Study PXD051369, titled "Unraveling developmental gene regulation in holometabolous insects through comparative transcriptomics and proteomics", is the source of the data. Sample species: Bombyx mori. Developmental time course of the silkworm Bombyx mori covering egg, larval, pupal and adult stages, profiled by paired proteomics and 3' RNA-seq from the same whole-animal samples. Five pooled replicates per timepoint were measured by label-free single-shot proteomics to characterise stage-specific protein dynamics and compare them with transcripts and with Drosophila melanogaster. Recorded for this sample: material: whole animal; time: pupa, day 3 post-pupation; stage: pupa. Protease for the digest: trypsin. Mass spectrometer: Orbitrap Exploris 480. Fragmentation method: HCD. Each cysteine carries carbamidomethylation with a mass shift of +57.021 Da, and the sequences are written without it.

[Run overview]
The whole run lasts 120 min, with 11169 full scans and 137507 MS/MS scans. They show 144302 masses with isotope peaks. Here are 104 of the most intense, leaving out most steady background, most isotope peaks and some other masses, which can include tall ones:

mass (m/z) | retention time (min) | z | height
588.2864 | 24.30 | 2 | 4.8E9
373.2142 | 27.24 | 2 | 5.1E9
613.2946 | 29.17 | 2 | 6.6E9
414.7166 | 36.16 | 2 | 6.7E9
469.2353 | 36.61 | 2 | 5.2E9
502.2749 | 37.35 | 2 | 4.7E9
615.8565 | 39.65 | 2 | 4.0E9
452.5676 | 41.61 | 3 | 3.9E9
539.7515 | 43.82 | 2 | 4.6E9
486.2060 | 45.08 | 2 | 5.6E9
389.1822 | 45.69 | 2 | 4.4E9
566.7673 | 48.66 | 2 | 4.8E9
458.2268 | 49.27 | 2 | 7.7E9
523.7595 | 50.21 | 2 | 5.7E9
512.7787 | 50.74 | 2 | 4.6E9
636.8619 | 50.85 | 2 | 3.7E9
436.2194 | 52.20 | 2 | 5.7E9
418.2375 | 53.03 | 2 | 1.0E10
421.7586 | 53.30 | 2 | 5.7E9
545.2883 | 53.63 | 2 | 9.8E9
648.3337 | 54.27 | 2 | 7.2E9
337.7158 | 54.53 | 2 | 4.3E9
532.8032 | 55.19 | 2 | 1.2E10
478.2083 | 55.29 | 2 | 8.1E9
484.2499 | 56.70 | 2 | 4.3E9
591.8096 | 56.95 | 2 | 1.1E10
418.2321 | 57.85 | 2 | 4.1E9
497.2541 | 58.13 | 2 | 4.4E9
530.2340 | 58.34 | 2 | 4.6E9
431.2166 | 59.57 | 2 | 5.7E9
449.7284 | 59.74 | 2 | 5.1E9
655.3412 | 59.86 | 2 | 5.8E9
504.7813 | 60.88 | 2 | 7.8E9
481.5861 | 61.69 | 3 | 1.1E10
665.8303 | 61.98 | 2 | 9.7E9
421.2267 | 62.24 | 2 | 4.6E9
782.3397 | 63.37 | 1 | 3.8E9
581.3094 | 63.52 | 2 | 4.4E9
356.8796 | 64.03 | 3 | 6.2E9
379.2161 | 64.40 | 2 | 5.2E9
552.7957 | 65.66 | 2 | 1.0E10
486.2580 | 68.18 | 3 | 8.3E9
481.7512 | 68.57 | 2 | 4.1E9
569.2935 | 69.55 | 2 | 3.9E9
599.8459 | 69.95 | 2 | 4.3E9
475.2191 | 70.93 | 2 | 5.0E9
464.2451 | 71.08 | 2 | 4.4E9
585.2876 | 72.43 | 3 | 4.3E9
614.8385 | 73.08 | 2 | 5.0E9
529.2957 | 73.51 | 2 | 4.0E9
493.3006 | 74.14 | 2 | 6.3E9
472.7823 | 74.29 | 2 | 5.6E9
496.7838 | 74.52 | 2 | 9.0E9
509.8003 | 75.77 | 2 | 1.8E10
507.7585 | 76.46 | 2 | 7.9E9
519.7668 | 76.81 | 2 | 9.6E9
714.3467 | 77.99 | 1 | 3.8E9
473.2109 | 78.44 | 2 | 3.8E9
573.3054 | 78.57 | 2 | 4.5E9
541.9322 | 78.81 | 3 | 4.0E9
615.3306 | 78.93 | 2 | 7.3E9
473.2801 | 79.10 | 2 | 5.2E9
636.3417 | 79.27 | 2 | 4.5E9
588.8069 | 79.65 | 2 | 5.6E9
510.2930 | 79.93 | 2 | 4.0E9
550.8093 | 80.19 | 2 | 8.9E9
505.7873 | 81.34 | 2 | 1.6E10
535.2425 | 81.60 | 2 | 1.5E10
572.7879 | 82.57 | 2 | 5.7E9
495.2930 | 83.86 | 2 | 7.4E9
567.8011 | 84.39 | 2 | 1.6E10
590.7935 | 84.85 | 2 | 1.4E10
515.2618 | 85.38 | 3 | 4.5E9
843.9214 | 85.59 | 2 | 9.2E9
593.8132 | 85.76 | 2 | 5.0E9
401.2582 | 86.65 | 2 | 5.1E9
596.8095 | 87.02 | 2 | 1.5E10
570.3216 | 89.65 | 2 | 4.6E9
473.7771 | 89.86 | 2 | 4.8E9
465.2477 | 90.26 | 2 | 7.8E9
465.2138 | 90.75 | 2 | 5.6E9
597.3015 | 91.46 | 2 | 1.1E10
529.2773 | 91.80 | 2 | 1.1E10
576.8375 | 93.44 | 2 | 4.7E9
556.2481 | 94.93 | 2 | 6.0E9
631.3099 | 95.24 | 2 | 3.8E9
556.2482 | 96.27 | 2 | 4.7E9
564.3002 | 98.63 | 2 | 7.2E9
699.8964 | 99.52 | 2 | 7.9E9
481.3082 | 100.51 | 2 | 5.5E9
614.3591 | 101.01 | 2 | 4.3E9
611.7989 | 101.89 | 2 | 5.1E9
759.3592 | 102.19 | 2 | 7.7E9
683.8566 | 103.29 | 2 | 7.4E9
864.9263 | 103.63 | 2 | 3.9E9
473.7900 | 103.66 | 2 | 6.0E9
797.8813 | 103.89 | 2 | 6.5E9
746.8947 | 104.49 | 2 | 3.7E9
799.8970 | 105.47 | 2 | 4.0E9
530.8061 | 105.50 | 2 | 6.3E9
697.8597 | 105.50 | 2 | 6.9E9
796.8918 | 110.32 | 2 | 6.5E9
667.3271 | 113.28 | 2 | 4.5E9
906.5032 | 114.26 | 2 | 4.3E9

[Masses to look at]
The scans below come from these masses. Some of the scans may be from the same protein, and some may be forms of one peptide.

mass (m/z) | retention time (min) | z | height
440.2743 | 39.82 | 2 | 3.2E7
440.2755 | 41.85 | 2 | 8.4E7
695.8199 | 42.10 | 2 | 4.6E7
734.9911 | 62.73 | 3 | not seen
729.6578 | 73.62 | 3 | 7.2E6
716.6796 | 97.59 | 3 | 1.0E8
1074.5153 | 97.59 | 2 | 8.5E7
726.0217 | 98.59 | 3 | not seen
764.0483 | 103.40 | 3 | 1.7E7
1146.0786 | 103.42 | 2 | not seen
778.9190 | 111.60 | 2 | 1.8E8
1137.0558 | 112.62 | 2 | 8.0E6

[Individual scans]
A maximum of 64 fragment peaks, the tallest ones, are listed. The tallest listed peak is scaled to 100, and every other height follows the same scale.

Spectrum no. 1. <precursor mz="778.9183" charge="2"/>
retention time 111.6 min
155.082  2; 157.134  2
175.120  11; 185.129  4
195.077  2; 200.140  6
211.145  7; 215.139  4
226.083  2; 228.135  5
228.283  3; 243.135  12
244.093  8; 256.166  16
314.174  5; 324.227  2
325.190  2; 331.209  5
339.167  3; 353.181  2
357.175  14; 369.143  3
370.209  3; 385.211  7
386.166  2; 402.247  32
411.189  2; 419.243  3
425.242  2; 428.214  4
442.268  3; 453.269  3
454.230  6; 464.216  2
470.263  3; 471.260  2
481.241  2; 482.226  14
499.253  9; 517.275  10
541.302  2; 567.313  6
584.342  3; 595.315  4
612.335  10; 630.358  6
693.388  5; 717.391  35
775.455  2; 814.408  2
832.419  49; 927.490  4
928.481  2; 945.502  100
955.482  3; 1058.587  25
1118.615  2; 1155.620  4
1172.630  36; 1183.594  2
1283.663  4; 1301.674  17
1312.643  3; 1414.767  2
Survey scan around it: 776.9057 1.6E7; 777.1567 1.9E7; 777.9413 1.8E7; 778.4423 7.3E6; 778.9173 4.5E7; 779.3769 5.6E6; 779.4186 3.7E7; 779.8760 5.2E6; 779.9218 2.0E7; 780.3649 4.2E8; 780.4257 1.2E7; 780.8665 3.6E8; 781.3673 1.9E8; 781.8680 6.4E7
Peptide: AALENILDSLDAGVR
How sure: very strong, 99%
Source protein: Cytosolic beta-glucosidase (A0A8R2GBU8)
Peak assignments: y9 at 945.502 | y8 at 832.419 | y11 at 1172.630 | y7 at 717.391 | y4 at 402.247 | y10 at 1058.587 | y12 at 1301.674 | b3 at 256.166 | b5-NH3 at 482.226 | int(LEN) at 357.175 | int(LE) at 243.135 | y1 at 175.120 | y5 at 517.275 | b6 at 612.335 | b5 at 499.253 | int(EN) at 244.093 | b4 at 385.211 | y6 at 630.358 | int(NI-CO) at 200.140 | int(NI) at 228.135 | y3 at 331.209 | int(ALE) at 314.174 | int(LE-CO) at 215.139 | b6-NH3 at 595.315 | b9 at 927.490 | int(AL) at 185.129 | int(ALEN) at 428.214 | b13 at 1283.663 | int(LEN-H2O) at 339.167 | int(LENI) at 470.263 | a6 at 584.342 | a5 at 471.260 | int(EN-H2O) at 226.083 | y8-H2O at 814.408 | y13 at 1414.767 | y9-NH3 at 928.481 | int(AL-CO) at 157.134 | b5-H2O at 481.241

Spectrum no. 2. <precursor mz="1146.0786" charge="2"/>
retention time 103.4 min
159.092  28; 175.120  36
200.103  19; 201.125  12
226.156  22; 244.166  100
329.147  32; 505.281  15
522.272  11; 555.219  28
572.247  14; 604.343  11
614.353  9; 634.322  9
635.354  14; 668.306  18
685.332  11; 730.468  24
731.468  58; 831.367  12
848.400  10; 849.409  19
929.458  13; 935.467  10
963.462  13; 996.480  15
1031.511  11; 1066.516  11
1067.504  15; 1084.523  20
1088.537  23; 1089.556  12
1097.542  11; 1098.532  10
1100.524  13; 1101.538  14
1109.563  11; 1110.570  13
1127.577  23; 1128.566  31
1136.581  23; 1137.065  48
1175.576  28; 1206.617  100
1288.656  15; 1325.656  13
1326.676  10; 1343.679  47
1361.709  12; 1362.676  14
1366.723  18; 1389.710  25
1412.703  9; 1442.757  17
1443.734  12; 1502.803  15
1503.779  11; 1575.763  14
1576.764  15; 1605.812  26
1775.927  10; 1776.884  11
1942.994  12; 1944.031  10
Peptide: QAEWGIYVHPIFSQEGGFPK with an M+1 precursor
How sure: strong, 90%
Source protein: Cytosolic beta-glucosidase (A0A8R2GBU8)
Peak assignments: y2 at 244.166 | y11 at 1206.617 | parent-NH3^2 at 1137.065 | y12 at 1343.679 | b3 at 329.147 | immonium W at 159.092 | b5-NH3 at 555.219 | y14 at 1605.812 | y2-H2O at 226.156 | b9 at 1084.523 | b2 at 200.103 | y8 at 849.409 | b6-NH3 at 668.306 | y13 at 1442.757 | y5 at 505.281 | b9-NH3 at 1067.504 | y9 at 996.480 | b5 at 572.247 | b8-H2O at 929.458 | y12-H2O at 1325.656 | y10 iso1 at 1110.570 | b7-NH3 at 831.367 | y10 at 1109.563 | b6 at 685.332 | b9-H2O at 1066.516 | b7 at 848.400 | y16 at 1775.927 | y6 at 634.322

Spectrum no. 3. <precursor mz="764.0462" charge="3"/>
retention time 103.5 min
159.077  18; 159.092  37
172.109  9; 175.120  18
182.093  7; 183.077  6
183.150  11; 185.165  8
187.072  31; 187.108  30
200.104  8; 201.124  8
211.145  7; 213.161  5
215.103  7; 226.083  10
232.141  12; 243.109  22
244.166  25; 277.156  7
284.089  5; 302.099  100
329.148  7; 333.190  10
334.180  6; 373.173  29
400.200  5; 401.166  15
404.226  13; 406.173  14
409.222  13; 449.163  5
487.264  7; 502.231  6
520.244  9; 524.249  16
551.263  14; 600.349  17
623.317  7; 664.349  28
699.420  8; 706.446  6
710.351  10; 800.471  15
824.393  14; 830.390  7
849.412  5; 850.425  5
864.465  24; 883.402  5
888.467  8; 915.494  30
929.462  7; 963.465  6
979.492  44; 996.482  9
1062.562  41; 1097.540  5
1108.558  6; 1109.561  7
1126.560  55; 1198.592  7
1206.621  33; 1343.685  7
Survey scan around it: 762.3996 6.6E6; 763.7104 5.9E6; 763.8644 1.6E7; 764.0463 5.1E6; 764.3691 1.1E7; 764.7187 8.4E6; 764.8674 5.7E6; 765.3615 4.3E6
Peptide: QAEWGIYVHPIFSQEGGFPK
How sure: strong, 90%
Source protein: Cytosolic beta-glucosidase (A0A8R2GBU8)
Peak assignments: immonium W at 159.092 | y11 at 1206.621 | y2 at 244.166 | a2 at 172.109 | y9 at 996.482 | b2 at 200.104 | y16^2 at 888.467 | b8-H2O at 929.462 | b3 at 329.148 | b7-H2O at 830.390 | y10 at 1109.561 | b2-H2O at 182.093 | y12 at 1343.685 | b2-NH3 at 183.077 | int(GIY) at 334.180 | int(YVH) at 400.200 | y8 at 849.412
Probably co-isolated: GEDVFDTVLM[+15.9949]ATGR (2+, m/z 763.86): y1 at 175.120 | b2 at 187.072 | y2 at 232.141 | b3 at 302.099 | y3 at 333.190 | b4 at 401.166 | y4 at 404.226 | y5 at 551.263 | y6 at 664.349 | y8 at 864.465 | y9 at 979.492 | y10 at 1126.560

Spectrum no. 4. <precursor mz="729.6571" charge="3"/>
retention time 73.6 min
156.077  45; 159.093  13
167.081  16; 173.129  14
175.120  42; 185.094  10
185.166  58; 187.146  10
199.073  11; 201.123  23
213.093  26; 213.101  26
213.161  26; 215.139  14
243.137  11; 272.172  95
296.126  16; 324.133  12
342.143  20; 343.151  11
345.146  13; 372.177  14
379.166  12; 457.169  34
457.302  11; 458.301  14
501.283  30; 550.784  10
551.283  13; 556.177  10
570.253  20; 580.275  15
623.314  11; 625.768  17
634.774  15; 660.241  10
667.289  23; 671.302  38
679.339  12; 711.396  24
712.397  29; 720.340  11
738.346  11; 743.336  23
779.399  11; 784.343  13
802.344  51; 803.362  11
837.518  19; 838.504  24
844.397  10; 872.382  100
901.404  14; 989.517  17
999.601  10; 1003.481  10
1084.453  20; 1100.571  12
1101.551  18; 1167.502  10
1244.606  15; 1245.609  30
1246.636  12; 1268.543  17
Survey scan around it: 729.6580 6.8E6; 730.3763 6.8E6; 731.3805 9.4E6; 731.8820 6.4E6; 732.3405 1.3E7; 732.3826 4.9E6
Peptide: VIDHDYEPDTTVMTIDEGH
How sure: very strong, 99%
Source protein: Cytosolic beta-glucosidase (A0A8R2GBU8)
Peak assignments: b7 at 872.382 | a2 at 185.166 | y7 at 802.344 | y1 at 156.077 | y6 at 671.302 | y4 at 457.169 | y2 at 213.101 | b2 at 213.161 | b6 at 743.336 | int(TV) at 201.123 | y5 at 570.253 | b9 at 1084.453 | y3 at 342.143 | b11-H2O at 1268.543 | b11-H2O^2 at 634.774 | b5 at 580.275 | y8 at 901.404 | int(TI) at 215.139 | int(TV-CO) at 173.129 | b6^2 at 372.177 | y3-H2O at 324.133 | b10-H2O at 1167.502 | int(TI-CO) at 187.146

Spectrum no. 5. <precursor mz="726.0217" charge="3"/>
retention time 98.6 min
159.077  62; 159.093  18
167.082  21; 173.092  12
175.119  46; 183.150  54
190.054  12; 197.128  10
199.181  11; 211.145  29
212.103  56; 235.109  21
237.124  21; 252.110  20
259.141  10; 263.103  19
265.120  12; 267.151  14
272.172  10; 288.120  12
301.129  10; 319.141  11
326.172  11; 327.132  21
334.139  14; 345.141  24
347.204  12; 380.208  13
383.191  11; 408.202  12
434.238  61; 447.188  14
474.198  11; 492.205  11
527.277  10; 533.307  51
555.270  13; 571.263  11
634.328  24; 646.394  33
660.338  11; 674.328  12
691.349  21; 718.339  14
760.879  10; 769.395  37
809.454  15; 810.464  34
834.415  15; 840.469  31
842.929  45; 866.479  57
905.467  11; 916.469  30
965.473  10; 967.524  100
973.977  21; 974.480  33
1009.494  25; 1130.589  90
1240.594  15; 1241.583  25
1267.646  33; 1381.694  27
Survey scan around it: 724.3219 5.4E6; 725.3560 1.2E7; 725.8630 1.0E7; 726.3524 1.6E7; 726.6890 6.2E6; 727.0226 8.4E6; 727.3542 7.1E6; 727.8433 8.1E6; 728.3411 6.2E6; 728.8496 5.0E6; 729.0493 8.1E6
Peptide: GTADFFGVNHYTGYLVSATR
How sure: very strong, 99%
Source protein: Cytosolic beta-glucosidase (A0A8R2GBU8)
Peak assignments: y9 at 967.524 | y10 at 1130.589 | b2 at 159.077 | y4 at 434.238 | y8 at 866.479 | b3-H2O at 212.103 | y5 at 533.307 | y1 at 175.119 | y15^2 at 842.929 | y14^2 at 769.395 | y6 at 646.394 | y11 at 1267.646 | y17^2 iso1 at 974.480 | y16^2 at 916.469 | y12 at 1381.694 | y18^2 at 1009.494 | b4 at 345.141 | y11^2 at 634.328 | y17^2 at 973.977 | b4-H2O at 327.132 | int(DF-CO) at 235.109 | y12^2 at 691.349 | int(YT-CO) at 237.124 | int(NH) at 252.110 | int(DF) at 263.103 | y15-NH3^2 at 834.415 | y7 at 809.454 | int(ADF) at 334.139 | int(TAD) at 288.120 | int(TA) at 173.092 | int(YT) at 265.120 | y3 at 347.204 | int(GVNH) at 408.202 | b5-H2O at 474.198 | int(HY) at 301.129 | y17-NH3^2 at 965.473 | y2-NH3 at 259.141 | y14-NH3^2 at 760.879

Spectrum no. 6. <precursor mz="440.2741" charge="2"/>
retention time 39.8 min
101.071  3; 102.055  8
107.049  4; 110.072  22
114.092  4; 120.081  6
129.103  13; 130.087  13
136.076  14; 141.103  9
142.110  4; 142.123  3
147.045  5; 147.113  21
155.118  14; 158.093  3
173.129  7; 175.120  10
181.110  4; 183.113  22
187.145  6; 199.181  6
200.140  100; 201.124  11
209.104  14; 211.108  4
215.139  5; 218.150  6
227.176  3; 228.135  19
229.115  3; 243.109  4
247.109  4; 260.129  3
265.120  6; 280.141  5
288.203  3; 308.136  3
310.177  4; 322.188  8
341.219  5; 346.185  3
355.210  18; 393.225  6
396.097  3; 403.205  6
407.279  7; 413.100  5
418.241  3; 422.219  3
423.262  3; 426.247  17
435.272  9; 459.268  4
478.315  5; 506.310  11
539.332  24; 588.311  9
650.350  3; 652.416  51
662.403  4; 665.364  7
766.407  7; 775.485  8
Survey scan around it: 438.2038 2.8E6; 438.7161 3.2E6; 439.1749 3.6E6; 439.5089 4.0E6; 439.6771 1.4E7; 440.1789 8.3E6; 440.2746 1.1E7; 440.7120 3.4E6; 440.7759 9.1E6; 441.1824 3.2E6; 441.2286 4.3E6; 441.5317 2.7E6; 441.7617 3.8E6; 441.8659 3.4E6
Peptide: NLLLAHAK
How sure: weak, 50%
Lower-ranked matches: NLIIAHAK - weak, 50%
Source protein: Cytosolic beta-glucosidase (A0A8R2GBU8)
Peak assignments (best match): a2 at 200.140 | y6 at 652.416 | y5 at 539.332 | immonium H at 110.072 | y1 at 147.113 | b2 at 228.135 | y3 at 355.210 | y4 at 426.247 | int(AH) at 209.104 | y1-H2O at 129.103 | y1-NH3 at 130.087 | y2-NH3 at 201.124 | int(LLAH) at 435.272 | int(LAH) at 322.188 | y2 at 218.150 | int(LL-CO) at 199.181 | int(LAHA) at 393.225 | b3 at 341.219 | int(AHA) at 280.141 | int(AH-CO) at 181.110 | b6 at 662.403 | b2-NH3 at 211.108 | int(LL) at 227.176

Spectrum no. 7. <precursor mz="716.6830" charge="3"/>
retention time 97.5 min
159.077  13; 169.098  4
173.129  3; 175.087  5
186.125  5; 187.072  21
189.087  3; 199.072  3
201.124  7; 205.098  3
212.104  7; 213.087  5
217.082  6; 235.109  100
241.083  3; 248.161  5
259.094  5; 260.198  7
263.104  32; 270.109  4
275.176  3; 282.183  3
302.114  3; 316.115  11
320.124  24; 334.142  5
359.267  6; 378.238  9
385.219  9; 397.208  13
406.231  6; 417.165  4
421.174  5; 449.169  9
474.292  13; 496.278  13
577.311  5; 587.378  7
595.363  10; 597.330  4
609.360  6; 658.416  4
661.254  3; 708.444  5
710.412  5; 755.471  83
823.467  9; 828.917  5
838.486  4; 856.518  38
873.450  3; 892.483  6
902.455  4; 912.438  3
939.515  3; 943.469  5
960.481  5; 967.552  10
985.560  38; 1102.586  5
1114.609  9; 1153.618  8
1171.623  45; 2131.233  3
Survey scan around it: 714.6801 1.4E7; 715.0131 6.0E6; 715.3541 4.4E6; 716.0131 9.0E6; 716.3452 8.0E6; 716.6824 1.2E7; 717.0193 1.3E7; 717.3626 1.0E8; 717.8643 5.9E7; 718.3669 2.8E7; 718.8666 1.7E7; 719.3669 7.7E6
Peptide: GTADFFGVNHYTGYLVSATK
How sure: strong, 90%
Source protein: Cytosolic beta-glucosidase (A0A8R2GBU8)
Peak assignments: b2 at 159.077 | b3-H2O at 212.104 | y4 at 406.231 | y10 at 1102.586 | y2 at 248.161 | y15^2 at 828.917 | y16^2 at 902.455 | y9 at 939.515
Probably co-isolated: DFGEETPALDVLK (2+, m/z 717.36): y2 at 260.198 | b2 at 263.104 | b3 at 320.124 | y3 at 359.267 | b4 at 449.169 | y4 at 474.292 | y5 at 587.378 | y6 at 658.416 | y7 at 755.471 | y8 at 856.518 | y9 at 985.560 | y10 at 1114.609 | y11 at 1171.623

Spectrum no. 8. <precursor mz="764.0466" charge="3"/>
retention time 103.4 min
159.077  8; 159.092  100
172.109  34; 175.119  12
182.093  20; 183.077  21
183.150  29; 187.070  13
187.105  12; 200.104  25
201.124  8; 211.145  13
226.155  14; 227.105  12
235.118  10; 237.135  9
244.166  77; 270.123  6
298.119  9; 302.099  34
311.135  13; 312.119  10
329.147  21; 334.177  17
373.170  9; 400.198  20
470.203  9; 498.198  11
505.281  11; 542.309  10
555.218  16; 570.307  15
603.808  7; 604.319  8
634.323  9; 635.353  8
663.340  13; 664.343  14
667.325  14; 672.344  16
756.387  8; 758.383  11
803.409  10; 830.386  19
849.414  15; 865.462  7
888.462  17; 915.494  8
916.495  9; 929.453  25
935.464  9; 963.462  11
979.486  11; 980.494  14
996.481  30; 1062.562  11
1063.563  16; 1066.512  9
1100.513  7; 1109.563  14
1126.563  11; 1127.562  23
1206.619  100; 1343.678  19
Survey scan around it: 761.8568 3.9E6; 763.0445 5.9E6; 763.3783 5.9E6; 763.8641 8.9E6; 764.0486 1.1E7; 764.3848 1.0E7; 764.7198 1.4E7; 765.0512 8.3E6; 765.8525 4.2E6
Same precursor as scan 3 and at about the same time. The peaks in common include that scan's b3, y2, y8, y9, y10, y11, y12 and y16^2.
Peptide: QAEWGIYVHPIFSQEGGFPK
How sure: very strong, 99%
Source protein: Cytosolic beta-glucosidase (A0A8R2GBU8)
Peak assignments: y11 at 1206.619 | immonium W at 159.092 | y2 at 244.166 | a2 at 172.109 | y9 at 996.481 | int(PI-CO) at 183.150 | b2 at 200.104 | b8-H2O at 929.453 | b3 at 329.147 | b2-NH3 at 183.077 | b2-H2O at 182.093 | int(YVH) at 400.198 | b7-H2O at 830.386 | y12 at 1343.678 | y16^2 at 888.462 | int(GIY) at 334.177 | y12^2 at 672.344 | b5-NH3 at 555.218 | y8 at 849.414 | b6-H2O at 667.325 | y2-H2O at 226.155 | y10 at 1109.563 | int(PI) at 211.145 | y12-H2O^2 at 663.340 | b3-H2O at 311.135 | y5 at 505.281 | b4-NH3 at 498.198 | int(HP) at 235.118 | y14^2 at 803.409 | b3-NH3 at 312.119 | y6 at 634.323 | b9-H2O at 1066.512 | int(VH) at 237.135 | y11^2 at 603.808
Probably co-isolated: GEDVFDTVLM[+15.9949]ATGR (2+, m/z 763.86): y1 at 175.119 | b2 at 187.070 | b3 at 302.099 | y6 at 664.343 | y9 at 979.486 | y10 at 1126.563

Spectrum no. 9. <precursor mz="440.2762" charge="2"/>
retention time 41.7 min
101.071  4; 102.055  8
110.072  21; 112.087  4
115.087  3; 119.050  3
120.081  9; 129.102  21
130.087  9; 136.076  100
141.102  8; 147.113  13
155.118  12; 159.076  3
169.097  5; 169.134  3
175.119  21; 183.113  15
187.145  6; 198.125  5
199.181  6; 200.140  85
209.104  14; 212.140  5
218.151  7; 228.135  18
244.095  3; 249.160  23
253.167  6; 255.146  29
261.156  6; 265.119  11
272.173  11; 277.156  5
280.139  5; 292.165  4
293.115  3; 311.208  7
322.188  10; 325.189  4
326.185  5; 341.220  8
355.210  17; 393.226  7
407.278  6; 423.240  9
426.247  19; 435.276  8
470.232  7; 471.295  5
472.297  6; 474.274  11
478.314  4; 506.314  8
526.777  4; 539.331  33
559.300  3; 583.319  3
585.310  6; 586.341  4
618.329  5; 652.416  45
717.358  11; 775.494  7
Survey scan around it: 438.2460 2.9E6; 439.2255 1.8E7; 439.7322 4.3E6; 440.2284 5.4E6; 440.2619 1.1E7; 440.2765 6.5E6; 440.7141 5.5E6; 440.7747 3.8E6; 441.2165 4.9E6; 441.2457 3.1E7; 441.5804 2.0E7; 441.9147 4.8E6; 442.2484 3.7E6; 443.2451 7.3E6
Peptide: NLLLAHAK
How sure: weak, 50%
Lower-ranked matches: NLIIAHAK - weak, 50%
Source protein: Cytosolic beta-glucosidase (A0A8R2GBU8)
Peak assignments (best match): a2 at 200.140 | y6 at 652.416 | y5 at 539.331 | immonium H at 110.072 | y1-H2O at 129.102 | y4 at 426.247 | b2 at 228.135 | y3 at 355.210 | y1 at 147.113 | int(LAH) at 322.188 | y1-NH3 at 130.087 | b3 at 341.220 | int(LAHA) at 393.226 | y2 at 218.151 | int(AHA) at 280.139

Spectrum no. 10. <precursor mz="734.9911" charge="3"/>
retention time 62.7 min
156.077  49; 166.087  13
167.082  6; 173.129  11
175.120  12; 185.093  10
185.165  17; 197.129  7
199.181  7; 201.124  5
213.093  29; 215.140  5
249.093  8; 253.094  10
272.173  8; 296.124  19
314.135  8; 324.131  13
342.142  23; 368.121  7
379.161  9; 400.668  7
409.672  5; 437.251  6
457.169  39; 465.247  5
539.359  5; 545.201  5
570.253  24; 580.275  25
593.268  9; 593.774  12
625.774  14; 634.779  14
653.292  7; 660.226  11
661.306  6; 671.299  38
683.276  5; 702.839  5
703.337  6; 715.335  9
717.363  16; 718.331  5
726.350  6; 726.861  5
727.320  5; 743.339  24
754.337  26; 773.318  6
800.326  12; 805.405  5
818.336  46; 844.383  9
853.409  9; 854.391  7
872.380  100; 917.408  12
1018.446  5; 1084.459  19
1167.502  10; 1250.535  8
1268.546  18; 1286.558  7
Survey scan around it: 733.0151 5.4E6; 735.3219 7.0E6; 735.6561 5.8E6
Against scan 4, this peptide measures about 16.00 Da heavier. The peaks in common include scan 4's b6, b7, b9, y1, y3, y4, y5 and y6. Moved by the same mass: scan 4's y7 to 818.336, y8 to 917.408.
Peptide: VIDHDYEPDTTVM[+15.9949]TIDEGH
How sure: very strong, 99%
Source protein: Cytosolic beta-glucosidase (A0A8R2GBU8)
Peak assignments: b7 at 872.380 | y1 at 156.077 | y7 at 818.336 | y4 at 457.169 | y6 at 671.299 | y7-CH4SO at 754.337 | b5 at 580.275 | y5 at 570.253 | b6 at 743.339 | y3 at 342.142 | b9 at 1084.459 | int(PDT-H2O) at 296.124 | b11-H2O at 1268.546 | a2 at 185.165 | b11-H2O^2 at 634.779 | y3-H2O at 324.131 | y7-H2O at 800.326 | y8 at 917.408 | int(TV-CO) at 173.129 | b10-H2O at 1167.502 | int(DH) at 253.094 | a7 at 844.383 | y8-CH4SO at 853.409 | int(PDT) at 314.135 | int(M[+15.9949]T) at 249.093 | int(TI-H2O) at 197.129 | int(DHD) at 368.121 | y7-H2O^2 at 400.668 | y6-H2O at 653.292 | b11 at 1286.558 | a4 at 437.251 | b4 at 465.247 | int(HDYE) at 545.201 | int(TV) at 201.124 | y9 at 1018.446 | y7^2 at 409.672 | int(TI) at 215.140

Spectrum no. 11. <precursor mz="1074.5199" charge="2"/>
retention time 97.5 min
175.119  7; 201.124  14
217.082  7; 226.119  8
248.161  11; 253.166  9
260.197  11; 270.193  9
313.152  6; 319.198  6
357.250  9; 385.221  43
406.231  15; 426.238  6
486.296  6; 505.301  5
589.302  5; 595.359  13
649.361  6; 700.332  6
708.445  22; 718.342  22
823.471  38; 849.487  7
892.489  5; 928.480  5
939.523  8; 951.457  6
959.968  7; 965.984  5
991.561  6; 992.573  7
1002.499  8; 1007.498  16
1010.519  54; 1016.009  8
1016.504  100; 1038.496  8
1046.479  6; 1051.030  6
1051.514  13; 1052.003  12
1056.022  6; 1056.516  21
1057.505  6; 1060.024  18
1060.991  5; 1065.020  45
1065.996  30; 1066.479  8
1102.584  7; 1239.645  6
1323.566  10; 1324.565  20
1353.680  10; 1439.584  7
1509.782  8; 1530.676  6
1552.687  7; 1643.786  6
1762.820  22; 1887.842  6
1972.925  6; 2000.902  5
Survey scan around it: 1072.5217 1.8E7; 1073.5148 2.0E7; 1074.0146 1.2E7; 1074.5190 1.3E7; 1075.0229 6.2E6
The same neutral mass as scan 7, at another charge and at about the same time. Shared peaks include scan 7's y2, y4, y9 and y10.
Peptide: GTADFFGVNHYTGYLVSATK
How sure: very strong, 99%
Source protein: Cytosolic beta-glucosidase (A0A8R2GBU8)
Peak assignments: y4 at 406.231 | y2 at 248.161 | y12 at 1353.680 | y14 at 1509.782 | y9 at 939.523 | y17^2 at 959.968 | y10 at 1102.584 | y17-NH3^2 at 951.457 | b15 at 1643.786 | y3 at 319.198 | b14 at 1530.676 | b10 at 1046.479 | y11 at 1239.645 | y18-NH3 at 1972.925 | y5 at 505.301

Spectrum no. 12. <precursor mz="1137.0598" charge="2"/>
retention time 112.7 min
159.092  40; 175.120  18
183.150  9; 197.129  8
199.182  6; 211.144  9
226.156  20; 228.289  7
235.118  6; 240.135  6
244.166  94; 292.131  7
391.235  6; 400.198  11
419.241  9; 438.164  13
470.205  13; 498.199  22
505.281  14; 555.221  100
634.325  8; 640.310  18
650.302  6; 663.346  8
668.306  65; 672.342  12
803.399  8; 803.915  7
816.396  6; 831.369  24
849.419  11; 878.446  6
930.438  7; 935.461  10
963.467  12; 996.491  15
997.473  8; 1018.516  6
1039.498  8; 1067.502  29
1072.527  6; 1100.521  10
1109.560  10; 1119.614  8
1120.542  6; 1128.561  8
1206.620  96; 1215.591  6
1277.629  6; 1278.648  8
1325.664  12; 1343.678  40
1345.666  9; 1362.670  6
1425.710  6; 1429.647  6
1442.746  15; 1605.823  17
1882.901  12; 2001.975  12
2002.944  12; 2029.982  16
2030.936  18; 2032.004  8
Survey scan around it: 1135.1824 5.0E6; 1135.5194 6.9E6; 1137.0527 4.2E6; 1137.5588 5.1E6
Compared with scan 3, the neutral mass is about 17.01 Da lighter. Shared peaks include that scan's y2, y8, y9, y10, y11 and y12.
Peptide: [-17.0265]-QAEWGIYVHPIFSQEGGFPK
How sure: very strong, 99%
Source protein: Cytosolic beta-glucosidase (A0A8R2GBU8)
Peak assignments: b5 at 555.221 | y11 at 1206.620 | y2 at 244.166 | b6 at 668.306 | y12 at 1343.678 | immonium W at 159.092 | b9 at 1067.502 | b7 at 831.369 | b4 at 498.199 | y2-H2O at 226.156 | a6 at 640.310 | y14 at 1605.823 | b18 at 2029.982 | y9 at 996.491 | y13 at 1442.746 | y5 at 505.281 | a4 at 470.205 | y12-H2O at 1325.664 | y12^2 at 672.342 | b17 at 1882.901 | y8 at 849.419 | int(YVH) at 400.198 | y10 at 1109.560 | int(PI-CO) at 183.150 | int(PI) at 211.144 | y6 at 634.325 | y14^2 at 803.399 | y12-H2O^2 at 663.346 | a9 at 1039.498 | parent-NH3^2 at 1128.561 | b8 at 930.438 | y13-NH3 at 1425.710 | y3 at 391.235 | y19-H2O^2 at 1072.527 | b11 at 1277.629 | b6-H2O at 650.302 | int(HP) at 235.118

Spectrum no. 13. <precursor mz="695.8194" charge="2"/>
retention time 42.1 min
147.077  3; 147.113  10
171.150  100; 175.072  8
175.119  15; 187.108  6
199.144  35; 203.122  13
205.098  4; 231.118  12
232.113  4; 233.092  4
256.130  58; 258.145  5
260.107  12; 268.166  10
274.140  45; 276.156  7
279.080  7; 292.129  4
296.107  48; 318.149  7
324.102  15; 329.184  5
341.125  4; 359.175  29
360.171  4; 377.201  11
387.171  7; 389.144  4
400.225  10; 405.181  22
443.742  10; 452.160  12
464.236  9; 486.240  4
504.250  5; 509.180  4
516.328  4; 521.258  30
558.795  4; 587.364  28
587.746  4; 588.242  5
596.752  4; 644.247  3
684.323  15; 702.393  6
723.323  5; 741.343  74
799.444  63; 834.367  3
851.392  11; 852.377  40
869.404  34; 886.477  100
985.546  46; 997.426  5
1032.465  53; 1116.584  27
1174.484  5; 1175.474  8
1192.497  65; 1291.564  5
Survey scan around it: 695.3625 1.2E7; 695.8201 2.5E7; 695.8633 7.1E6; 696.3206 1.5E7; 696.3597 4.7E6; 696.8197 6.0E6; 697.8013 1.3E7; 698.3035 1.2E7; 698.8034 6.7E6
Peptide: VVCYQGYGSTEK
How sure: very strong, 99%
Source protein: Cytosolic beta-glucosidase (A0A8R2GBU8)
Peak assignments: a2 at 171.150 | y7 at 741.343 | y10 at 1192.497 | y9 at 1032.465 | int(CY-CO) at 296.107 | b7-H2O at 852.377 | b2 at 199.144 | y8 at 869.404 | y5 at 521.258 | b3 at 359.175 | int(CY) at 324.102 | y6 at 684.323 | int(CYQ) at 452.160 | int(VC) at 260.107 | y3 at 377.201 | y8-H2O at 851.392 | y1 at 147.113 | y4 at 464.236 | y10-NH3 at 1175.474 | y2 at 276.156 | y11 at 1291.564 | y10-NH3^2 at 588.242 | y2-H2O at 258.145 | y10-H2O at 1174.484 | int(VC-CO) at 232.113 | y10^2 at 596.752 | int(YQ) at 292.129 | y10-H2O^2 at 587.746 | int(CYQG) at 509.180

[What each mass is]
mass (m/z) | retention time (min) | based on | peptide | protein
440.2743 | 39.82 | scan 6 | NLLLAHAK (I or L uncertain) | Cytosolic beta-glucosidase (A0A8R2GBU8)
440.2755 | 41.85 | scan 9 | NLLLAHAK (I or L uncertain) | Cytosolic beta-glucosidase (A0A8R2GBU8)
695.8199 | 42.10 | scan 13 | VVCYQGYGSTEK | Cytosolic beta-glucosidase (A0A8R2GBU8)
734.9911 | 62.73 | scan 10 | VIDHDYEPDTTVM[+15.9949]TIDEGH | Cytosolic beta-glucosidase (A0A8R2GBU8)
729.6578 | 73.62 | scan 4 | VIDHDYEPDTTVMTIDEGH | Cytosolic beta-glucosidase (A0A8R2GBU8)
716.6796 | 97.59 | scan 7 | GTADFFGVNHYTGYLVSATK | Cytosolic beta-glucosidase (A0A8R2GBU8)
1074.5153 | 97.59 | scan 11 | GTADFFGVNHYTGYLVSATK | Cytosolic beta-glucosidase (A0A8R2GBU8)
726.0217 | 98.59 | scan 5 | GTADFFGVNHYTGYLVSATR | Cytosolic beta-glucosidase (A0A8R2GBU8)
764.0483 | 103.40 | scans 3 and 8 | QAEWGIYVHPIFSQEGGFPK | Cytosolic beta-glucosidase (A0A8R2GBU8)
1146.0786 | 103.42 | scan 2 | QAEWGIYVHPIFSQEGGFPK with an M+1 precursor | Cytosolic beta-glucosidase (A0A8R2GBU8)
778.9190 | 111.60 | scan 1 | AALENILDSLDAGVR | Cytosolic beta-glucosidase (A0A8R2GBU8)
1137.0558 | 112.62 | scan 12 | [-17.0265]-QAEWGIYVHPIFSQEGGFPK | Cytosolic beta-glucosidase (A0A8R2GBU8)

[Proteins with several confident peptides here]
- Scans 1, 2, 3, 4, 5, 6, 7, 8, 9, 10, 11, 12 and 13: 7 peptides of Cytosolic beta-glucosidase (A0A8R2GBU8). These scans cover residues 315-334, 698-709, 726-733, 777-796, 829-848, 929-943 and 997-1015 of its 1015 residues.